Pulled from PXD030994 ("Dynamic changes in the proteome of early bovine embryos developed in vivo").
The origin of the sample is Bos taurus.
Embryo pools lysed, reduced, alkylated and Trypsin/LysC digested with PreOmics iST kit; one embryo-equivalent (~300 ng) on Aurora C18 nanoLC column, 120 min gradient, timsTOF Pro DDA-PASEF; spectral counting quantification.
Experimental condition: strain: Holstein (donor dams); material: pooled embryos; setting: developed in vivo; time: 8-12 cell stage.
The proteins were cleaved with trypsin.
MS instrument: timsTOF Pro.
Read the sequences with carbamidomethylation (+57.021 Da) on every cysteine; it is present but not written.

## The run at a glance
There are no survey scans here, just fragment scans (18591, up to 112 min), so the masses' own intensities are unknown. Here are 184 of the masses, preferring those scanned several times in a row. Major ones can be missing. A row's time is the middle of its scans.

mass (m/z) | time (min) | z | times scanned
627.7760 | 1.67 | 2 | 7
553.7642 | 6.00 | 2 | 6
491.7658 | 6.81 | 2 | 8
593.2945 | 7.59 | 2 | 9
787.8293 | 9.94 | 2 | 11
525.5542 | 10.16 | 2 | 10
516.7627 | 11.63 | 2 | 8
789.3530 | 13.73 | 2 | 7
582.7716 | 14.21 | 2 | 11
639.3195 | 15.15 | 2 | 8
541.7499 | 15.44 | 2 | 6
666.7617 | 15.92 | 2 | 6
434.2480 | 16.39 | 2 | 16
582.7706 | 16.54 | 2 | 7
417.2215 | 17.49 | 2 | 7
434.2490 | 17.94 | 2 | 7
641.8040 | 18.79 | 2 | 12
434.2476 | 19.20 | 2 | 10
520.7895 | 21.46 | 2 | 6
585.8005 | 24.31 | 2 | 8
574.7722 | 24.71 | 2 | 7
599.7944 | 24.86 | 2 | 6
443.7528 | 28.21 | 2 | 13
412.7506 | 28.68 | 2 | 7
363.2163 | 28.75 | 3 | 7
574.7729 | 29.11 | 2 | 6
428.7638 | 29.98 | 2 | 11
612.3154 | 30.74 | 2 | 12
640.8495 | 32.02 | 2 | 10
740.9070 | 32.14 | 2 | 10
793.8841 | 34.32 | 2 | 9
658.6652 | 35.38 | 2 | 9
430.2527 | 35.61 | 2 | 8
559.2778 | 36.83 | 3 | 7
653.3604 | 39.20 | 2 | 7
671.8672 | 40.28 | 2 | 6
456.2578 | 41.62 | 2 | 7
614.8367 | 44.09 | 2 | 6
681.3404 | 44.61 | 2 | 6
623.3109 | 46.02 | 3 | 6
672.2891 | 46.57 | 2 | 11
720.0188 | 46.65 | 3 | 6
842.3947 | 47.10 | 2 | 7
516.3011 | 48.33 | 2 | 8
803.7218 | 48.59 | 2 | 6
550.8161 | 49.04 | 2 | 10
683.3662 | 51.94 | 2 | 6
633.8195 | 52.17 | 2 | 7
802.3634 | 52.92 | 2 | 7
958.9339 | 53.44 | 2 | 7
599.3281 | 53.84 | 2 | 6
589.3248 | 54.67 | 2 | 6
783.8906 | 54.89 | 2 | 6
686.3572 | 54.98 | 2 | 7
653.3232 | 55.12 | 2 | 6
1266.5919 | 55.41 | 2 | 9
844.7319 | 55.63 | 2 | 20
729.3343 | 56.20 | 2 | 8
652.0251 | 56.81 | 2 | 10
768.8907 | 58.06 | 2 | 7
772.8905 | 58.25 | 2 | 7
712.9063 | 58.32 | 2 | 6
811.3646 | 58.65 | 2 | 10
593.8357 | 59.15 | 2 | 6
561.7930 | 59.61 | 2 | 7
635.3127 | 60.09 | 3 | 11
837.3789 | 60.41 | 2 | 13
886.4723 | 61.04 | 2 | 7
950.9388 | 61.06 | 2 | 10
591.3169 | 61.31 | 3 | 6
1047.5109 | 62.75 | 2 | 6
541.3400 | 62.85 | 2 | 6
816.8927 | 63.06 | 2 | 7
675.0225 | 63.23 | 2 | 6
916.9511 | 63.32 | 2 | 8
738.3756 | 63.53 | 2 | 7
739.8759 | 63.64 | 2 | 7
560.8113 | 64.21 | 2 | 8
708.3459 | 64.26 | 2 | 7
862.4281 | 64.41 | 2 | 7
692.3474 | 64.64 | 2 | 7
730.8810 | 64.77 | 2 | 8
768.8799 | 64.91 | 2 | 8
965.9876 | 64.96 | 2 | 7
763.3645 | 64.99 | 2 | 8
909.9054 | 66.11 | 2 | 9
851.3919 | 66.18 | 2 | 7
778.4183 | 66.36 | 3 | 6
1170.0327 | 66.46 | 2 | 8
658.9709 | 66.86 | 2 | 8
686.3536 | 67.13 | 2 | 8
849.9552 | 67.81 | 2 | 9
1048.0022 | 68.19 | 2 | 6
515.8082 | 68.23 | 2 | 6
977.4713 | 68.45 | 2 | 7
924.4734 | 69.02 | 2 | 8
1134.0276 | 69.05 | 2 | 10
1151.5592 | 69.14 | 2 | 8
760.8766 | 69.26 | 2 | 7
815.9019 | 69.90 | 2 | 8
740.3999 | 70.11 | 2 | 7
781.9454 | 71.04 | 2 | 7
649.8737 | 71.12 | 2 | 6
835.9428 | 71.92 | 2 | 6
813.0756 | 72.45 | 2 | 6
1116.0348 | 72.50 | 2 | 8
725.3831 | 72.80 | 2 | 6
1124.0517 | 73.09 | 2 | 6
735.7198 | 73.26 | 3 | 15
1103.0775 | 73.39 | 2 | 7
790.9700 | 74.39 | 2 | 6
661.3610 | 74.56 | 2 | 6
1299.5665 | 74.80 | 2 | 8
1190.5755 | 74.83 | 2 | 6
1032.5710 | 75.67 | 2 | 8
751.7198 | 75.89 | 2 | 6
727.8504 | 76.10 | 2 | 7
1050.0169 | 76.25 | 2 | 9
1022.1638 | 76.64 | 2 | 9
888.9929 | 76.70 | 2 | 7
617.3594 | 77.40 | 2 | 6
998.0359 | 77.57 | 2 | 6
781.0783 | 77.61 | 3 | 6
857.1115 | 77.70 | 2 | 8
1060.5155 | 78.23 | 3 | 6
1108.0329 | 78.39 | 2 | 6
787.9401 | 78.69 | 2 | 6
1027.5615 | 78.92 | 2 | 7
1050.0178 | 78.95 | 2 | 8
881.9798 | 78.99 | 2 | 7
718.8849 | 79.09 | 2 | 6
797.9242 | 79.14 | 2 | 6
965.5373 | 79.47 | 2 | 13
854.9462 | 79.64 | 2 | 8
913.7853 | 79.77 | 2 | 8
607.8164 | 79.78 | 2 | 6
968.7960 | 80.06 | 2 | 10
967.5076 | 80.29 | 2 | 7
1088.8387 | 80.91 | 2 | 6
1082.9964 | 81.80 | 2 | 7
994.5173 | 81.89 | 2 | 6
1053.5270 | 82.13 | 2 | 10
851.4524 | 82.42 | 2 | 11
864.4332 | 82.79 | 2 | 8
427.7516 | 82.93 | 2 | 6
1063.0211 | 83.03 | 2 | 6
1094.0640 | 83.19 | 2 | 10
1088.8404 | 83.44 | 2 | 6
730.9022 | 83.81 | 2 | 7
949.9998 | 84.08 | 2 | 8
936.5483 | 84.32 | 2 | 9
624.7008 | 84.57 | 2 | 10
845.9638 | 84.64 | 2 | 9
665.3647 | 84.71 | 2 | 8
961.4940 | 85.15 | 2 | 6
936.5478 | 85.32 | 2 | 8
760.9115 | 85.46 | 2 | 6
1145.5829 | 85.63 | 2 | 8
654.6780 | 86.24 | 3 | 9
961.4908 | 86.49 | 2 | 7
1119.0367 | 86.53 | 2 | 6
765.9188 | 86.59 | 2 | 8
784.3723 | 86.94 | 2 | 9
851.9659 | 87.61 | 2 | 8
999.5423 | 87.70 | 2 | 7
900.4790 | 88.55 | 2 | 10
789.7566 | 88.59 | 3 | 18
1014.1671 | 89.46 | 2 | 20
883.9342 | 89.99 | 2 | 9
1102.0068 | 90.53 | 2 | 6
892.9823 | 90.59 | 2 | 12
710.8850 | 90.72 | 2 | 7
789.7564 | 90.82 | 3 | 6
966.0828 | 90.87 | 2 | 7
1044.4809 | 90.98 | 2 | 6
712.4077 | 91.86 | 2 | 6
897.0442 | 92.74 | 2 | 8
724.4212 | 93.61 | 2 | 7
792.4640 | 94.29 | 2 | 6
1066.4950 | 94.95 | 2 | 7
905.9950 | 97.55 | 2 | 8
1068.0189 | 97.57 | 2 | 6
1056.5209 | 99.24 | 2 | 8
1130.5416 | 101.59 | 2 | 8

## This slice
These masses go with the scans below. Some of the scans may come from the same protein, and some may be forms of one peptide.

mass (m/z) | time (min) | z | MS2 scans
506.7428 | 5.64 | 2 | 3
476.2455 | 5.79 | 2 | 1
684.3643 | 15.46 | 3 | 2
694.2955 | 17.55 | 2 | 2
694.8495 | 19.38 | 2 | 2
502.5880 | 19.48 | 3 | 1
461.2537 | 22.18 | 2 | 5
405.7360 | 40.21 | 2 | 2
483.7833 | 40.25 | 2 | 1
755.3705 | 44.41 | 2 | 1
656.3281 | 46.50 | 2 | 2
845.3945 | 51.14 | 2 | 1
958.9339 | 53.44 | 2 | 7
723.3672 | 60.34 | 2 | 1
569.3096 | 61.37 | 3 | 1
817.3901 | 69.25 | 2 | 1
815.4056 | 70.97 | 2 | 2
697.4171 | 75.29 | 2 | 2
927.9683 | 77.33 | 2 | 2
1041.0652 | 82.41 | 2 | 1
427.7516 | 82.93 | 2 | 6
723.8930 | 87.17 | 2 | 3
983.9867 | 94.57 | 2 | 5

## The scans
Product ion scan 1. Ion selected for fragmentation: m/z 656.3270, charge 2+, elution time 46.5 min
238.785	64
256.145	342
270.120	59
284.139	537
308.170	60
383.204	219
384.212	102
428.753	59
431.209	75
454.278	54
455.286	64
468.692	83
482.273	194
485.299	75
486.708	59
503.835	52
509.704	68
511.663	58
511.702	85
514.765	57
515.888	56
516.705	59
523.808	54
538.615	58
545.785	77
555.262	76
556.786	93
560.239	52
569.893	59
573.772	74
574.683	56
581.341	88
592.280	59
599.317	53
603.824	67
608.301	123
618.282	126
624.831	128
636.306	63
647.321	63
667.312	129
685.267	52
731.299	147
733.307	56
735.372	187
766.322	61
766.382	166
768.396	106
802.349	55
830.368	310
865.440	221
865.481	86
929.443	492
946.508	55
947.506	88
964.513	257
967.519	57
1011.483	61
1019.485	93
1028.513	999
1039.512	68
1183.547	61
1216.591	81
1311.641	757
Fragment annotation: {"256.145": "a2+", "284.139": "b2+", "383.204": "b3+", "431.209": "y3+", "454.278": "a4+", "482.273": "b4+", "514.765": "y9++", "560.239": "y4+", "581.341": "b5+", "647.321": "p-H2O++", "667.312": "y6-CH4SO+", "731.299": "y6+", "735.372": "b7-NH3+", "766.382": "y7-CH4SO+", "830.368": "y7+", "929.443": "y8+", "964.513": "y9-CH4SO+", "1011.483": "y9-NH3+", "1028.513": "y9+", "1311.641": "p+"}
First choice: PWVVVNGEHM(ox)K (95%)
Protein: Gamma-interferon-inducible lysosomal thiol reductase (IFI30, A6QPN6)

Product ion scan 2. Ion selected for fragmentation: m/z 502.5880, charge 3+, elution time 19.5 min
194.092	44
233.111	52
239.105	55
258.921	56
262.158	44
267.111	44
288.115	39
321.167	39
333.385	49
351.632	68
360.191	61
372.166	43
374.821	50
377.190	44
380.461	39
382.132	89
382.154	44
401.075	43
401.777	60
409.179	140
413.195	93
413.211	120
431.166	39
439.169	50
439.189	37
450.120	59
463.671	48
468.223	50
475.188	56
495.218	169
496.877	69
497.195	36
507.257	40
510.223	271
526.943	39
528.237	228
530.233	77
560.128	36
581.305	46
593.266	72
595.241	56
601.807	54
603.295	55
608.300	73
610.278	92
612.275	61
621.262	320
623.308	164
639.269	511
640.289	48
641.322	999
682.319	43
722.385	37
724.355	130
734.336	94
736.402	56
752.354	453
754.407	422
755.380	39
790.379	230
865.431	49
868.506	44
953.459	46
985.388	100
Fragment annotation: {"321.167": "y5++", "382.132": "DHE internal", "409.179": "b4+", "413.211": "y3+", "439.189": "AHET internal", "495.218": "LDHE internal", "497.195": "HETE internal", "510.223": "b5+", "528.237": "y4+", "621.262": "b6-H2O+", "623.308": "y5-H2O+", "639.269": "b6+", "641.322": "y5+", "724.355": "a7+", "734.336": "b7-H2O+", "736.402": "y6-H2O+", "752.354": "b7+", "754.407": "y6+", "865.431": "b8+"}
First choice: AAHETEIILDHEK (99%)
Protein: Arginine--tRNA ligase, cytoplasmic (RARS1, A7YW98)

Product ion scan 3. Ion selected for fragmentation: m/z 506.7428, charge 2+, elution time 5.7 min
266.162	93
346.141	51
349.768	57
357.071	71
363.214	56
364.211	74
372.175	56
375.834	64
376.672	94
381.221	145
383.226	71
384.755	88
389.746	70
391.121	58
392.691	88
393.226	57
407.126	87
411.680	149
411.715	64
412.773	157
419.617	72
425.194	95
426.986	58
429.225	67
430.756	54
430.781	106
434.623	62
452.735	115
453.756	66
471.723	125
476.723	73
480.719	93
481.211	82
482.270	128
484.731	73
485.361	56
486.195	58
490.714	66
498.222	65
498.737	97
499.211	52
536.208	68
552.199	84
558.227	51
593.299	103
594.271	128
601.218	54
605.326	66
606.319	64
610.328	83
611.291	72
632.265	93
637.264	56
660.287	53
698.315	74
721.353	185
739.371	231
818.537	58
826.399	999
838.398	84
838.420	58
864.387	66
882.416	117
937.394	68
Fragment annotation: {"266.162": "y2-H2O+", "363.214": "y3-H2O+", "381.221": "y3+", "482.270": "y4+", "593.299": "y5-NH3+", "610.328": "y5+", "632.265": "b5+", "721.353": "y6-H2O+", "739.371": "y6+", "826.399": "y7+"}
First choice: WSEQTPHK (99%)
Protein: Plasminogen (PLG, P06868)

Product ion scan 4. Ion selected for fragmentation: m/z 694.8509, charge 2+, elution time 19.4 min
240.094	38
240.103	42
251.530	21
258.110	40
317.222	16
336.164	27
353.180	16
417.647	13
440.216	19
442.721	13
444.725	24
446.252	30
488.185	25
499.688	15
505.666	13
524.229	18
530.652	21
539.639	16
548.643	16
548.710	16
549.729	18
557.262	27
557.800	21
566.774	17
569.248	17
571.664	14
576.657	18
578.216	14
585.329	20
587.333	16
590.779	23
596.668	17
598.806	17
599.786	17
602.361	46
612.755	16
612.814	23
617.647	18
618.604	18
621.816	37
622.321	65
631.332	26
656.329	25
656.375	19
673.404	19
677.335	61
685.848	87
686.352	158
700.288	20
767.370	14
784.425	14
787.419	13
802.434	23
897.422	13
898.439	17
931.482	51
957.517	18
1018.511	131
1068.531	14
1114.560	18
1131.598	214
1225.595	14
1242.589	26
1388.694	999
Fragment annotation: {"240.094": "b2-H2O+", "258.110": "b2+", "317.222": "y3+", "353.180": "b3-H2O+", "440.216": "b4-H2O+", "557.800": "y10-NH3++", "569.248": "b5-H2O+", "585.329": "y5-NH3+", "602.361": "y5+", "621.816": "y11-NH3++", "656.375": "y6-NH3+", "673.404": "y6+", "685.848": "p-H2O++", "686.352": "p-NH3++", "784.425": "y7-H2O+", "802.434": "y7+", "931.482": "y8+", "1018.511": "y9+", "1114.560": "y10-NH3+", "1131.598": "y10+", "1242.589": "b11+", "1388.694": "p+"}
First choice: EQLSEEAREGIK (99%)
Protein: DnaJ homolog subfamily B member 11 (DNAJB11, Q3ZBA6)

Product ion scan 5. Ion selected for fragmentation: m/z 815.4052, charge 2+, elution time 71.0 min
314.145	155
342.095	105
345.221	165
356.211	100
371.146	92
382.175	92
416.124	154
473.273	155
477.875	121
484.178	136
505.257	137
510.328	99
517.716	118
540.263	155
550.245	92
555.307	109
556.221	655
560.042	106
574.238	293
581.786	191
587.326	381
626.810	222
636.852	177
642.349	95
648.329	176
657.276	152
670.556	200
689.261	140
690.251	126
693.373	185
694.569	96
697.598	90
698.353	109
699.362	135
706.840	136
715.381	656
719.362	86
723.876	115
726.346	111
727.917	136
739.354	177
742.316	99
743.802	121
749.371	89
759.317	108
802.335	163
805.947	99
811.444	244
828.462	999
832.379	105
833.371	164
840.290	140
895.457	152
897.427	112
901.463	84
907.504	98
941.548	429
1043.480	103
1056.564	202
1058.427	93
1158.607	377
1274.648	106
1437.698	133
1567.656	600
Fragment annotation: {"314.145": "NQA internal", "342.095": "b3-H2O+", "345.221": "y3+", "473.273": "y4+", "556.221": "b5-H2O+", "574.238": "b5+", "587.326": "y5+", "689.261": "b6+", "693.373": "y12++", "698.353": "y6-NH3+", "715.381": "y6+", "802.335": "b7+", "811.444": "y7-NH3+", "828.462": "y7+", "897.427": "b8-H2O+", "941.548": "y8+", "1043.480": "b9+", "1056.564": "y9+", "1437.698": "b13-H2O+"}
First choice: EDDLTDLLQNQAVR (99%)
Protein: FA complementation group I (FANCI, A0A3Q1N4H1)

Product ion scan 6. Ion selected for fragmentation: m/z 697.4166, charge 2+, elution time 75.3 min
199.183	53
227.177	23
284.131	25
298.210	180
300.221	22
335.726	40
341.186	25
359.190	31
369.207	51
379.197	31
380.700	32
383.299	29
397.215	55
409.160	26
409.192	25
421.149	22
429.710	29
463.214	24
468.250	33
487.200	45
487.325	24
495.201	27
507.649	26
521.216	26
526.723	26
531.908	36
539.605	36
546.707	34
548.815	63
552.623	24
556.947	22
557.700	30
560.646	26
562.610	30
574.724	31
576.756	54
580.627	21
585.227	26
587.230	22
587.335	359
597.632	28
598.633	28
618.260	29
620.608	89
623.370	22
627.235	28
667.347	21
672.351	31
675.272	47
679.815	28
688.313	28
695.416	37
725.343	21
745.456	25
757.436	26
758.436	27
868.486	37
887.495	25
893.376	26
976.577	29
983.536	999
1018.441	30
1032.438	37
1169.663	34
Fragment annotation: {"199.183": "a2+", "227.177": "b2+", "298.210": "b3+", "359.190": "y3-H2O+", "548.815": "y10++", "587.335": "y5+", "757.436": "y7+", "868.486": "y8-H2O+", "983.536": "y9+"}
First choice: LIAIPEGIPIETK (90%)
Protein: Leucine rich repeat and Ig domain containing 2 (LINGO2, A0AAA9SHP1)

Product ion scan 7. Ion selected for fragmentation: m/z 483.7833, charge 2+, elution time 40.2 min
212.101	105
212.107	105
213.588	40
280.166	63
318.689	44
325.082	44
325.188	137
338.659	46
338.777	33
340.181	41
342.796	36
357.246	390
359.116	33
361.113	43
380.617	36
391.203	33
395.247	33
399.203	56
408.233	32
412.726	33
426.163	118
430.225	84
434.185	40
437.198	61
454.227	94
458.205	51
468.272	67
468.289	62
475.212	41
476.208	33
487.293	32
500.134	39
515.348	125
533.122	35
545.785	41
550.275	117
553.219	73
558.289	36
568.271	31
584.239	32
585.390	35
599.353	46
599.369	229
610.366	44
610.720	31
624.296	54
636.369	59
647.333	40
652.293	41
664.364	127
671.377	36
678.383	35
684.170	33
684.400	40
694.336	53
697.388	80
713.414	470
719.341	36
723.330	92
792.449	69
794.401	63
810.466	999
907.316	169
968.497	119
Fragment annotation: {"325.188": "PNL internal", "357.246": "y3+", "454.227": "PNLE internal", "468.289": "y4-H2O+", "599.369": "y5+", "664.364": "PNLEPI internal", "713.414": "y6+", "792.449": "y7-H2O+", "810.466": "y7+"}
First choice: GVPNLEPIK (90%)
Protein: GAGE domain-containing protein (LOC100848555, A0A3Q1MN52)

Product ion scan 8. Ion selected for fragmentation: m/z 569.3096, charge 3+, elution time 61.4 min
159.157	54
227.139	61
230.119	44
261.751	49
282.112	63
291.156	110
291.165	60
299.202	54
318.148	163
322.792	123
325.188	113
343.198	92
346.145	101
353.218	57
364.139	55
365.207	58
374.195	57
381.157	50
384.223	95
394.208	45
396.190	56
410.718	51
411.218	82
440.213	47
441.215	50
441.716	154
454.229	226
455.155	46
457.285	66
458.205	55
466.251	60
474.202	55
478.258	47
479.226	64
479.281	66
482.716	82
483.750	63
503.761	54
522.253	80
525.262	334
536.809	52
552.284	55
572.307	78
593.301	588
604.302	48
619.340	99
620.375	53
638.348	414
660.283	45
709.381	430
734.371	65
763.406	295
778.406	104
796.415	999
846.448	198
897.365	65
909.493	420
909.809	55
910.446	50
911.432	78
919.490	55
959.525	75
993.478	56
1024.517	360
Fragment annotation: none
First choice: no peptide assigned

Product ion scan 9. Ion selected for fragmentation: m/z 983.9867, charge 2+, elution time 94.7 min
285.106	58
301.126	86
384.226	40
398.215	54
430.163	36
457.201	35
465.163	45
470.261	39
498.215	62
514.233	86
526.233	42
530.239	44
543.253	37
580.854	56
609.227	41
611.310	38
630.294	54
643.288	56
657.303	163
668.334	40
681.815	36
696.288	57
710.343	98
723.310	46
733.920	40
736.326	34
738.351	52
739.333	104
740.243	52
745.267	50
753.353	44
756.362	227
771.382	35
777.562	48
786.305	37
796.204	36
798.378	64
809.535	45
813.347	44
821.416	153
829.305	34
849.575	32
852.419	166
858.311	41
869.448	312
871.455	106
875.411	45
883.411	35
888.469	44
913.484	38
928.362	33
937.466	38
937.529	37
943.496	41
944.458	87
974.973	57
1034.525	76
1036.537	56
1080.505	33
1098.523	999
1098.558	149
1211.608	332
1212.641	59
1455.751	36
Fragment annotation: {"301.126": "NW internal", "470.261": "NEIL internal", "514.233": "b4+", "543.253": "WNEI internal", "643.288": "b5+", "668.334": "y5+", "738.351": "b6-H2O+", "739.333": "b6-NH3+", "756.362": "b6+", "852.419": "b7-NH3+", "869.448": "b7+", "944.458": "y7+", "974.973": "p-H2O++", "1034.525": "y9-CH4SO+", "1080.505": "y9-H2O+", "1098.523": "y9+", "1211.608": "y10+"}
First choice: VNWNEILPGFEM(ox)NFIK (90%)
Protein: Metalloendopeptidase (ASTL, A0AAA9SZV8)

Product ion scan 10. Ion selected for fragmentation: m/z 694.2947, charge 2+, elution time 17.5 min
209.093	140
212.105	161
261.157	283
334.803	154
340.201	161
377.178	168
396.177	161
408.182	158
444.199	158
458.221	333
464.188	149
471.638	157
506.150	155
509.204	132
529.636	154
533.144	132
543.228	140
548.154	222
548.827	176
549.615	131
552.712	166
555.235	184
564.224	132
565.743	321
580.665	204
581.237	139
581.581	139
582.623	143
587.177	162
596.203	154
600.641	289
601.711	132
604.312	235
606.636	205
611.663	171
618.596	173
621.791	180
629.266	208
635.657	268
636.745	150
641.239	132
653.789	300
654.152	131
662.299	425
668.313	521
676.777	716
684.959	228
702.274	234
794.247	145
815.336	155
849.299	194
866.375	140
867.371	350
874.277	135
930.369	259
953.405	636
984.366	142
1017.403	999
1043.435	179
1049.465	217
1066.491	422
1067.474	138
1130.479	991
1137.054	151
Fragment annotation: none
First choice: no reliable match

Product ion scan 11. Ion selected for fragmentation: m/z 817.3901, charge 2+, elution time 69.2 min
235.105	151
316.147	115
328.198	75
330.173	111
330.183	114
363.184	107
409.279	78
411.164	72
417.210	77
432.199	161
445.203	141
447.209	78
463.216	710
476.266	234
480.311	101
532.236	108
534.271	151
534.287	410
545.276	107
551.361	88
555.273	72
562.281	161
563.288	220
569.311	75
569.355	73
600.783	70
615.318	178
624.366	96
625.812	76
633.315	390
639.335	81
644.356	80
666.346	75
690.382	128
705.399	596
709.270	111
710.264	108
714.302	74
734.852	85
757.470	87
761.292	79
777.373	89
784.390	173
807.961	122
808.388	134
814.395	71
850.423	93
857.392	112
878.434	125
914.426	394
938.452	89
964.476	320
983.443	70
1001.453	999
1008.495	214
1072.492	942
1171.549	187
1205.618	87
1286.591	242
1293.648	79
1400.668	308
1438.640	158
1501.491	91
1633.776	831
Fragment annotation: {"235.105": "b2+", "316.147": "SLD internal", "330.183": "b3-H2O+", "363.184": "y3+", "445.203": "b4-H2O+", "463.216": "b4+", "476.266": "y4+", "534.287": "a5+", "562.281": "b5+", "615.318": "b6-H2O+", "633.315": "b6+", "639.335": "y5+", "734.852": "y14-H2O++", "777.373": "b8+", "808.388": "p-H2O++", "850.423": "y8-CH4SO+", "857.392": "y7+", "914.426": "y8+", "983.443": "y9-H2O+", "1001.453": "y9+", "1008.495": "y10-CH4SO+", "1072.492": "y10+", "1171.549": "y11+", "1286.591": "y12+"}
First choice: FSLDVASGM(ox)AYLESK (99%)
Protein: Tyrosine-protein kinase (FER, E1BNE0)

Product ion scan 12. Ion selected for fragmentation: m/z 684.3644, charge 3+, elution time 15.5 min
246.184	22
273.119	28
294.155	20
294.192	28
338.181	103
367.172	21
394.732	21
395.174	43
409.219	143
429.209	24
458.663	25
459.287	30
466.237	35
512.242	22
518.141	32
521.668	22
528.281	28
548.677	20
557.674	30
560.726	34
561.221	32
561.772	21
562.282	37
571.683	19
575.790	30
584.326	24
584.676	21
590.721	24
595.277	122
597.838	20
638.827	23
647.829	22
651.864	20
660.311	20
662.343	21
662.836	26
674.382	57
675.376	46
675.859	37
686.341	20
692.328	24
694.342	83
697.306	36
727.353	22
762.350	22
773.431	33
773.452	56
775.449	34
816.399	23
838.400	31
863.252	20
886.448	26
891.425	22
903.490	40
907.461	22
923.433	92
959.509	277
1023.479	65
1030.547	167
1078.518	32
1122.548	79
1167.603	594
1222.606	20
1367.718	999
Fragment annotation: none
First choice: not identified

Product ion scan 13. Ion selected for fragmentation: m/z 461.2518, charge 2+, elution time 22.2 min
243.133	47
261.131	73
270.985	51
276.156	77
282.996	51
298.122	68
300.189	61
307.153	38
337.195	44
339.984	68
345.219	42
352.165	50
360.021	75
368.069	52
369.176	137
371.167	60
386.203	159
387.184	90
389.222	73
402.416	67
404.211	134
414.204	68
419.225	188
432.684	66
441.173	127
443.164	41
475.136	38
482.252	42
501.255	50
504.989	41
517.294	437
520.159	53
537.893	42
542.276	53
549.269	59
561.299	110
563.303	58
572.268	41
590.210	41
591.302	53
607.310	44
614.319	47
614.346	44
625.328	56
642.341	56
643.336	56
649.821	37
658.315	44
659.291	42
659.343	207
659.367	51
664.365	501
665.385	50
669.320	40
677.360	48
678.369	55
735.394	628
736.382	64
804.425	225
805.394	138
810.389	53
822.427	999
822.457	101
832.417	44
Fragment annotation: {"276.156": "y2+", "386.203": "y3-H2O+", "387.184": "y3-NH3+", "404.211": "y3+", "419.225": "SAFI internal", "517.294": "y4+", "664.365": "y5+", "735.394": "y6+", "804.425": "y7-H2O+", "805.394": "y7-NH3+", "822.427": "y7+"}
First choice: VSAFIQEK (99%)
Protein: Breast cancer anti-estrogen resistance 4 (BCAR4, A9Q1J9)

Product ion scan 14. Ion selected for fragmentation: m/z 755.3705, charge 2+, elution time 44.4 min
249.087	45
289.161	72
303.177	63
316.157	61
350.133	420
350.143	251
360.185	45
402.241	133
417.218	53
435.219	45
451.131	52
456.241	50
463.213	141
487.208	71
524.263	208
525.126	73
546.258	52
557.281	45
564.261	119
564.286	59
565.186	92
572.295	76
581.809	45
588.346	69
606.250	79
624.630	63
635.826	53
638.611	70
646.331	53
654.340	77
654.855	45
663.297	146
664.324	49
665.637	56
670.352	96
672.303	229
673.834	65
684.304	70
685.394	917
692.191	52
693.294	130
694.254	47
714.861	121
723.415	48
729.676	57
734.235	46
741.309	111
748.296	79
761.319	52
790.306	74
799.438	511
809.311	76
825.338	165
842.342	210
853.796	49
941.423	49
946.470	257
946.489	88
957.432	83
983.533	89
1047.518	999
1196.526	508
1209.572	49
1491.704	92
Fragment annotation: {"249.087": "TM(ox) internal", "303.177": "y2+", "350.133": "b3+", "402.241": "y3+", "435.219": "a4+", "463.213": "b4+", "524.263": "y9++", "546.258": "b5-H2O+", "564.261": "b5+", "572.295": "y10-NH3++", "588.346": "y5+", "654.340": "y11++", "685.394": "y6+", "693.294": "b6-H2O+", "799.438": "y7+", "825.338": "b7+", "946.470": "y8+", "1047.518": "y9+"}
First choice: SDFITM(ox)NPSVVQR (99%)
Protein: CMP-N-acetylneuraminate-poly-alpha-2,8-sialyltransferase (ST8SIA4, Q6ZXC9)

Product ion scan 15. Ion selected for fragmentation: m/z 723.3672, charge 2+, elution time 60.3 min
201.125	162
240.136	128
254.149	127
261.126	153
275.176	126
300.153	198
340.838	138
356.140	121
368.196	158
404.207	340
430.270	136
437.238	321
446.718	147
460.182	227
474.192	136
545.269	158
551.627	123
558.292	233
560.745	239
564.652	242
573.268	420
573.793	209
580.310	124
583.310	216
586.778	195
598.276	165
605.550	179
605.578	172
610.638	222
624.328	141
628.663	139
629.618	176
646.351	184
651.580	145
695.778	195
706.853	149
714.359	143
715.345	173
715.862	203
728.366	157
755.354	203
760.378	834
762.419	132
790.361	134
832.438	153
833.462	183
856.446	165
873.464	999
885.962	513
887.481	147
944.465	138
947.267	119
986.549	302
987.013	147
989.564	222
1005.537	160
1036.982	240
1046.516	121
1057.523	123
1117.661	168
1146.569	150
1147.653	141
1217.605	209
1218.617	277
Fragment annotation: {"201.125": "a2+", "275.176": "y2+", "300.153": "b3+", "404.207": "y3+", "437.238": "y7++", "460.182": "b4+", "545.269": "a5+", "573.268": "b5+", "573.793": "y9++", "714.359": "p-H2O++", "760.378": "y6+", "856.446": "y7-NH3+", "873.464": "y7+", "986.549": "y8+", "1146.569": "y9+", "1217.605": "y10+", "1218.617": "y10+ 13C"}
First choice: VEACLLDQLEQK (99%)
Protein: Gamma-interferon-inducible lysosomal thiol reductase (IFI30, A6QPN6)

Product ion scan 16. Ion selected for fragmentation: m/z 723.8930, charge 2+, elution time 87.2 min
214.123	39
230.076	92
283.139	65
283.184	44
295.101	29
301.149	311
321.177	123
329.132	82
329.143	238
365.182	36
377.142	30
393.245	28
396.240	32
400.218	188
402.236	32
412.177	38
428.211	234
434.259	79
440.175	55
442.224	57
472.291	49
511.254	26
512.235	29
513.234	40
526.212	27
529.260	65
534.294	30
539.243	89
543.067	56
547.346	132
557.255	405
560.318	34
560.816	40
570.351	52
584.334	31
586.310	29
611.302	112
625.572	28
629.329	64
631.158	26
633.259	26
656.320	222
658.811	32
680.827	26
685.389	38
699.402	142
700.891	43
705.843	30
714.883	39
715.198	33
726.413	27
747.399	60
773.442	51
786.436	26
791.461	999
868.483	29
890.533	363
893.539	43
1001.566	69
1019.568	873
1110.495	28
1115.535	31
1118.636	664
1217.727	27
Fragment annotation: {"230.076": "b3+", "301.149": "a4+", "321.177": "y3+", "329.143": "b4+", "396.240": "y7++", "400.218": "a5+", "428.211": "b5+", "434.259": "y4+", "529.260": "a6+", "539.243": "b6-H2O+", "547.346": "y5+", "557.255": "b6+", "656.320": "b7+", "714.883": "p-H2O++", "773.442": "y7-H2O+", "791.461": "y7+", "890.533": "y8+", "1001.566": "y9-H2O+", "1019.568": "y9+", "1118.636": "y10+", "1217.727": "y11+"}
First choice: N(deam)GGVVEVPFLLSSK (98%)
Protein: Metalloendopeptidase (ASTL, A0AAA9SZV8)

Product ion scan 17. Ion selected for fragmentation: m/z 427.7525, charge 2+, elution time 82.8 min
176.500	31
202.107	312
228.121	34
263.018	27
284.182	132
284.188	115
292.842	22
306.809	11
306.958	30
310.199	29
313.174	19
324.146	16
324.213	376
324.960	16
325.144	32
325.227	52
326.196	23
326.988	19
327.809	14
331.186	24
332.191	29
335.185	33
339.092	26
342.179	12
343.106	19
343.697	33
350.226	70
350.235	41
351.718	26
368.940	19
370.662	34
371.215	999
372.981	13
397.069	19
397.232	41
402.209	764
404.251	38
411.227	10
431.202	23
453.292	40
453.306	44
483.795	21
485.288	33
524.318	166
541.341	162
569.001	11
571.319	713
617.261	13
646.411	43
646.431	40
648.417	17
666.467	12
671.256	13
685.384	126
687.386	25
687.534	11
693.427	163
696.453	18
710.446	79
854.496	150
Fragment annotation: none
First choice: not identified

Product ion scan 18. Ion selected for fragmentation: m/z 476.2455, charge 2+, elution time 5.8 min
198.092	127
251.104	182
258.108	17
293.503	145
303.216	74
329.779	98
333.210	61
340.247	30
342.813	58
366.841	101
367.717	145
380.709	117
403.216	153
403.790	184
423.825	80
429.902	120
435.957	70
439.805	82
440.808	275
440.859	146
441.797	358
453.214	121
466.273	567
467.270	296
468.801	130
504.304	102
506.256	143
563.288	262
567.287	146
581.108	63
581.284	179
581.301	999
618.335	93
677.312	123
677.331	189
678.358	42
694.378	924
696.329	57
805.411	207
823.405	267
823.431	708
Fragment annotation: {"258.108": "b3+", "303.216": "y2+", "403.216": "y6-H2O++", "466.273": "y3+", "563.288": "y4-H2O+", "581.301": "y4+", "694.378": "y5+", "805.411": "y6-H2O+", "823.431": "y6+"}
First choice: GAELDYRK (99%)
Protein: Tubulin-specific chaperone E (TBCE, Q32KS0)

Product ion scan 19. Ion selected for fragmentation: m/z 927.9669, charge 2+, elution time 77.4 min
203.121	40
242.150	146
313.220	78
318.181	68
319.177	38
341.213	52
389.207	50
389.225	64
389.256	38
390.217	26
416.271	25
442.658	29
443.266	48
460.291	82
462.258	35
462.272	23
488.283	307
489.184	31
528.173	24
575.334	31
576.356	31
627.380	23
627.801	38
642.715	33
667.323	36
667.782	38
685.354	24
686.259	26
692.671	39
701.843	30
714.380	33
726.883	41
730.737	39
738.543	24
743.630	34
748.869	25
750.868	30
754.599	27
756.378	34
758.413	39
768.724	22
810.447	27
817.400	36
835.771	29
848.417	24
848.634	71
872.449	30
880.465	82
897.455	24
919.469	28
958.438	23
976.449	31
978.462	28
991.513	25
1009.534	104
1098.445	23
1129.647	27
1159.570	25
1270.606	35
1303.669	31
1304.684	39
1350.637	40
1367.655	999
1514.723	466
Fragment annotation: {"242.150": "b3+", "313.220": "a4+", "341.213": "b4+", "460.291": "a5+", "462.272": "y4+", "488.283": "b5+", "748.869": "y13-H2O++", "919.469": "p-NH3++", "958.438": "b9-NH3+", "991.513": "y9-H2O+", "1009.534": "y9+", "1270.606": "y11+", "1350.637": "y12-NH3+", "1367.655": "y12+", "1514.723": "y13+"}
First choice: AGLVFPNM(ox)EAYAISLSR (90%)
Protein: Alpha-N-acetylgalactosaminide alpha-2,6-sialyltransferase 6 (ST6GALNAC6, Q08E15)

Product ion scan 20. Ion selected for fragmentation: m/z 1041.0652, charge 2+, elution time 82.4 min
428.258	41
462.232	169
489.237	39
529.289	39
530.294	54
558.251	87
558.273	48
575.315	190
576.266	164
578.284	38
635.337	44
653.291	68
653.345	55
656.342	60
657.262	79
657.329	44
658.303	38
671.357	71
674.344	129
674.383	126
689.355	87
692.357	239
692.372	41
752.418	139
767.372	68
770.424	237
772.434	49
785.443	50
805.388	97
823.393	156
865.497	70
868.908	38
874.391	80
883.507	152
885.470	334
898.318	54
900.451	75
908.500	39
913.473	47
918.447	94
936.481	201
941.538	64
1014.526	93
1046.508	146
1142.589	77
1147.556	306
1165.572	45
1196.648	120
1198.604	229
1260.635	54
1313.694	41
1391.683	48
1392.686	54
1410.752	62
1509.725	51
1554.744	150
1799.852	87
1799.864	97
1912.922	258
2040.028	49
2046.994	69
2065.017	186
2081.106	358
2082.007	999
Fragment annotation: {"489.237": "y4+", "558.251": "y5-H2O+", "558.273": "b5+", "576.266": "y5+", "653.345": "b6-H2O+", "656.342": "y12++", "671.357": "b6+", "689.355": "y6+", "752.418": "b7-H2O+", "770.424": "b7+", "865.497": "b8-H2O+", "883.507": "b8+", "885.470": "y8+", "1196.648": "b11+", "1198.604": "y11+", "1410.752": "y13+", "2081.106": "p+"}
First choice: EELVSLVLGQQPVISQEGR (90%)
Protein: RING-type E3 ubiquitin transferase (RFFL, A0AAA9SIZ7)
Apparently also in the isolation window: AVIGSTYMLTQDEVLWEK [z=2] - y3+ 462.232, y4+ 575.315, y5+ 674.383, b7+ 692.357, b8+ 823.393, y7+ 918.447, b9+ 936.481, y8+ 1046.508, y9+ 1147.556, y10+ 1260.635, y11+ 1391.683, y12+ 1554.744, y16+ 1912.922

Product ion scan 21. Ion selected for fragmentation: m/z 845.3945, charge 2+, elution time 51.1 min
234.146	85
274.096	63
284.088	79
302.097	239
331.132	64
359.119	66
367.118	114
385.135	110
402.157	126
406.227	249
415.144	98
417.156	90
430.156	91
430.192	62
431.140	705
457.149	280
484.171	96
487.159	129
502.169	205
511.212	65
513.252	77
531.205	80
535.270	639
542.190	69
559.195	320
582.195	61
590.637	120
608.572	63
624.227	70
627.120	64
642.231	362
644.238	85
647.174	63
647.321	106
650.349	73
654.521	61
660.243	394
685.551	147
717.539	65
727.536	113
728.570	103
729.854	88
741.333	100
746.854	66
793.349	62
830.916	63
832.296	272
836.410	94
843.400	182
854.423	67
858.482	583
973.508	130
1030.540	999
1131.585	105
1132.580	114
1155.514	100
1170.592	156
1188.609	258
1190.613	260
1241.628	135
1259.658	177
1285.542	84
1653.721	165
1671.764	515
Fragment annotation: {"234.146": "y2+", "284.088": "b3-H2O+", "302.097": "b3+", "406.227": "y4+", "431.140": "b4+", "484.171": "b5-H2O+", "502.169": "b5+", "531.205": "a6+", "535.270": "y5+", "559.195": "b6+", "642.231": "b7-H2O+", "660.243": "b7+", "832.296": "b9+", "858.482": "y8+", "973.508": "y9+", "1030.540": "y10+", "1131.585": "y11+", "1132.580": "y11+ 13C", "1155.514": "b12+", "1170.592": "y12-H2O+", "1188.609": "y12+", "1241.628": "y13-H2O+", "1259.658": "y13+"}
First choice: DGEEAGTGDPLLEATSK (99%)
Protein: Hsp90 co-chaperone Cdc37 (CDC37, Q5EAC6)

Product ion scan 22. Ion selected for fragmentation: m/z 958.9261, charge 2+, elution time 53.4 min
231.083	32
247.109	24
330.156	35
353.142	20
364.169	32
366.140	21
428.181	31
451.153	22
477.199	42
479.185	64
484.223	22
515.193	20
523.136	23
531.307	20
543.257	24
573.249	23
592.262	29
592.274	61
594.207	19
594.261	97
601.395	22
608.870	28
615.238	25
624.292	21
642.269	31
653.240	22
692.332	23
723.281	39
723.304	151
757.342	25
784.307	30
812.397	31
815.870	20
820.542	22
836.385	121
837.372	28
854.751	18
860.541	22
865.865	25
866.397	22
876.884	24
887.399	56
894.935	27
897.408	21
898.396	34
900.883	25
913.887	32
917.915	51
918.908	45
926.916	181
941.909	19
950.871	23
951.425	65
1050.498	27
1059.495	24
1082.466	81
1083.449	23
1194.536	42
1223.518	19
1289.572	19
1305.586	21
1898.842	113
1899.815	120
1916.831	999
Fragment annotation: {"364.169": "y3+", "479.185": "y4+", "592.274": "y5+", "594.261": "b5+", "723.304": "b6+", "836.385": "b7+", "951.425": "b8+", "1194.536": "y10+", "1305.586": "y11-H2O+", "1916.831": "p+"}
First choice: MVTM(diox)VEIDQM(ox)VIDGCK (25%); M(diox)VTMVEIDQM(ox)VIDGCK (10%); something unlisted (65%)
Protein: Spermine synthase (SMS, Q3SZA5), if the peptide is right

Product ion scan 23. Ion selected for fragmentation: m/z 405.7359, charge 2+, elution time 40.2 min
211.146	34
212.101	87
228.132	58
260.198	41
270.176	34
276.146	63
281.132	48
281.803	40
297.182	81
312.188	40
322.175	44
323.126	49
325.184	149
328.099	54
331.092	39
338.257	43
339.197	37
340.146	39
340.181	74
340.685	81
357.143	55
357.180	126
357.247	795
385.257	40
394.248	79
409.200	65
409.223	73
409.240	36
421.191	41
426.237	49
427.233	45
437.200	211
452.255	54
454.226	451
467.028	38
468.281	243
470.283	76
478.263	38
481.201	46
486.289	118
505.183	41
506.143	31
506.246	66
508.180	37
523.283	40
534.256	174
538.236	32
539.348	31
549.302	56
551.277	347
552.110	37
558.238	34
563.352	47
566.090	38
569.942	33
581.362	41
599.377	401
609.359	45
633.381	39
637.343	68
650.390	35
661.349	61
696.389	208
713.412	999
Compared with scan 7, the neutral mass is about 156.09 Da lighter. Shared peaks include scan 7's y3+, y5+ and y6+.
Fragment annotation: {"212.101": "b2+", "228.132": "NL internal", "260.198": "y2+", "325.184": "b3+", "357.247": "y3+", "437.200": "b4-NH3+", "454.226": "b4+", "468.281": "y4-H2O+", "486.289": "y4+", "523.283": "a5+", "534.256": "b5-NH3+", "551.277": "b5+", "581.362": "y5-H2O+", "599.377": "y5+", "696.389": "y6-NH3+", "713.412": "y6+"}
First choice: PNLEPIK (98%)
Protein: GAGE domain-containing protein (LOC100848555, A0A3Q1MN52)

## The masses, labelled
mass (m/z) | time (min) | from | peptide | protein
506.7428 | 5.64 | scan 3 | WSEQTPHK | PLG
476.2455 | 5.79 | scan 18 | GAELDYRK | TBCE
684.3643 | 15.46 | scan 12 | unknown | -
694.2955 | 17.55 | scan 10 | unknown | -
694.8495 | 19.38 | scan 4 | EQLSEEAREGIK | DNAJB11
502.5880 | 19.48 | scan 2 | AAHETEIILDHEK | RARS1
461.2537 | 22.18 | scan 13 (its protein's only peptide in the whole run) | VSAFIQEK | BCAR4 (rests on one peptide)
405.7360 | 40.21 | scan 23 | PNLEPIK | GAGE domain-containing protein (A0A3Q1MN52)
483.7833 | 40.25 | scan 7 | GVPNLEPIK | GAGE domain-containing protein (A0A3Q1MN52)
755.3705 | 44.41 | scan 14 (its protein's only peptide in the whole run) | SDFITM(ox)NPSVVQR | ST8SIA4 (rests on one peptide)
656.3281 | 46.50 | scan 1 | PWVVVNGEHM(ox)K | IFI30
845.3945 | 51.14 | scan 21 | DGEEAGTGDPLLEATSK | CDC37
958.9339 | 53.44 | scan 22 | MVTM(diox)VEIDQM(ox)VIDGCK (only a guess) | SMS, if the peptide is right
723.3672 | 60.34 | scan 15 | VEACLLDQLEQK | IFI30
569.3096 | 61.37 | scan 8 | unknown | -
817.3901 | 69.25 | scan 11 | FSLDVASGM(ox)AYLESK | FER
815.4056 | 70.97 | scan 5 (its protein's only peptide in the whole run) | EDDLTDLLQNQAVR | FANCI (rests on one peptide)
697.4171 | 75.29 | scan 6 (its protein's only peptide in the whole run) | LIAIPEGIPIETK | LINGO2 (rests on one peptide)
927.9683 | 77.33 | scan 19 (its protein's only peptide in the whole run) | AGLVFPNM(ox)EAYAISLSR | ST6GALNAC6 (rests on one peptide)
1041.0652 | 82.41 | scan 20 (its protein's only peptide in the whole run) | EELVSLVLGQQPVISQEGR | RFFL (rests on one peptide)
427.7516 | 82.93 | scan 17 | unknown | -
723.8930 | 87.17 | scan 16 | N(deam)GGVVEVPFLLSSK | ASTL
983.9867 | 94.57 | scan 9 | VNWNEILPGFEM(ox)NFIK | ASTL

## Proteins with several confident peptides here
- Scans 1 and 15: 2 peptides of Gamma-interferon-inducible lysosomal thiol reductase (IFI30, A6QPN6). These scans cover residues 123-134 and 200-210 of its 244 residues.
- Scans 7 and 23: 2 peptides of GAGE domain-containing protein (LOC100848555, A0A3Q1MN52). These scans cover residues 91-99 of its 110 residues.
- Scans 9 and 16: 2 peptides of Metalloendopeptidase (ASTL, A0AAA9SZV8). These scans cover residues 97-110 and 204-219 of its 326 residues.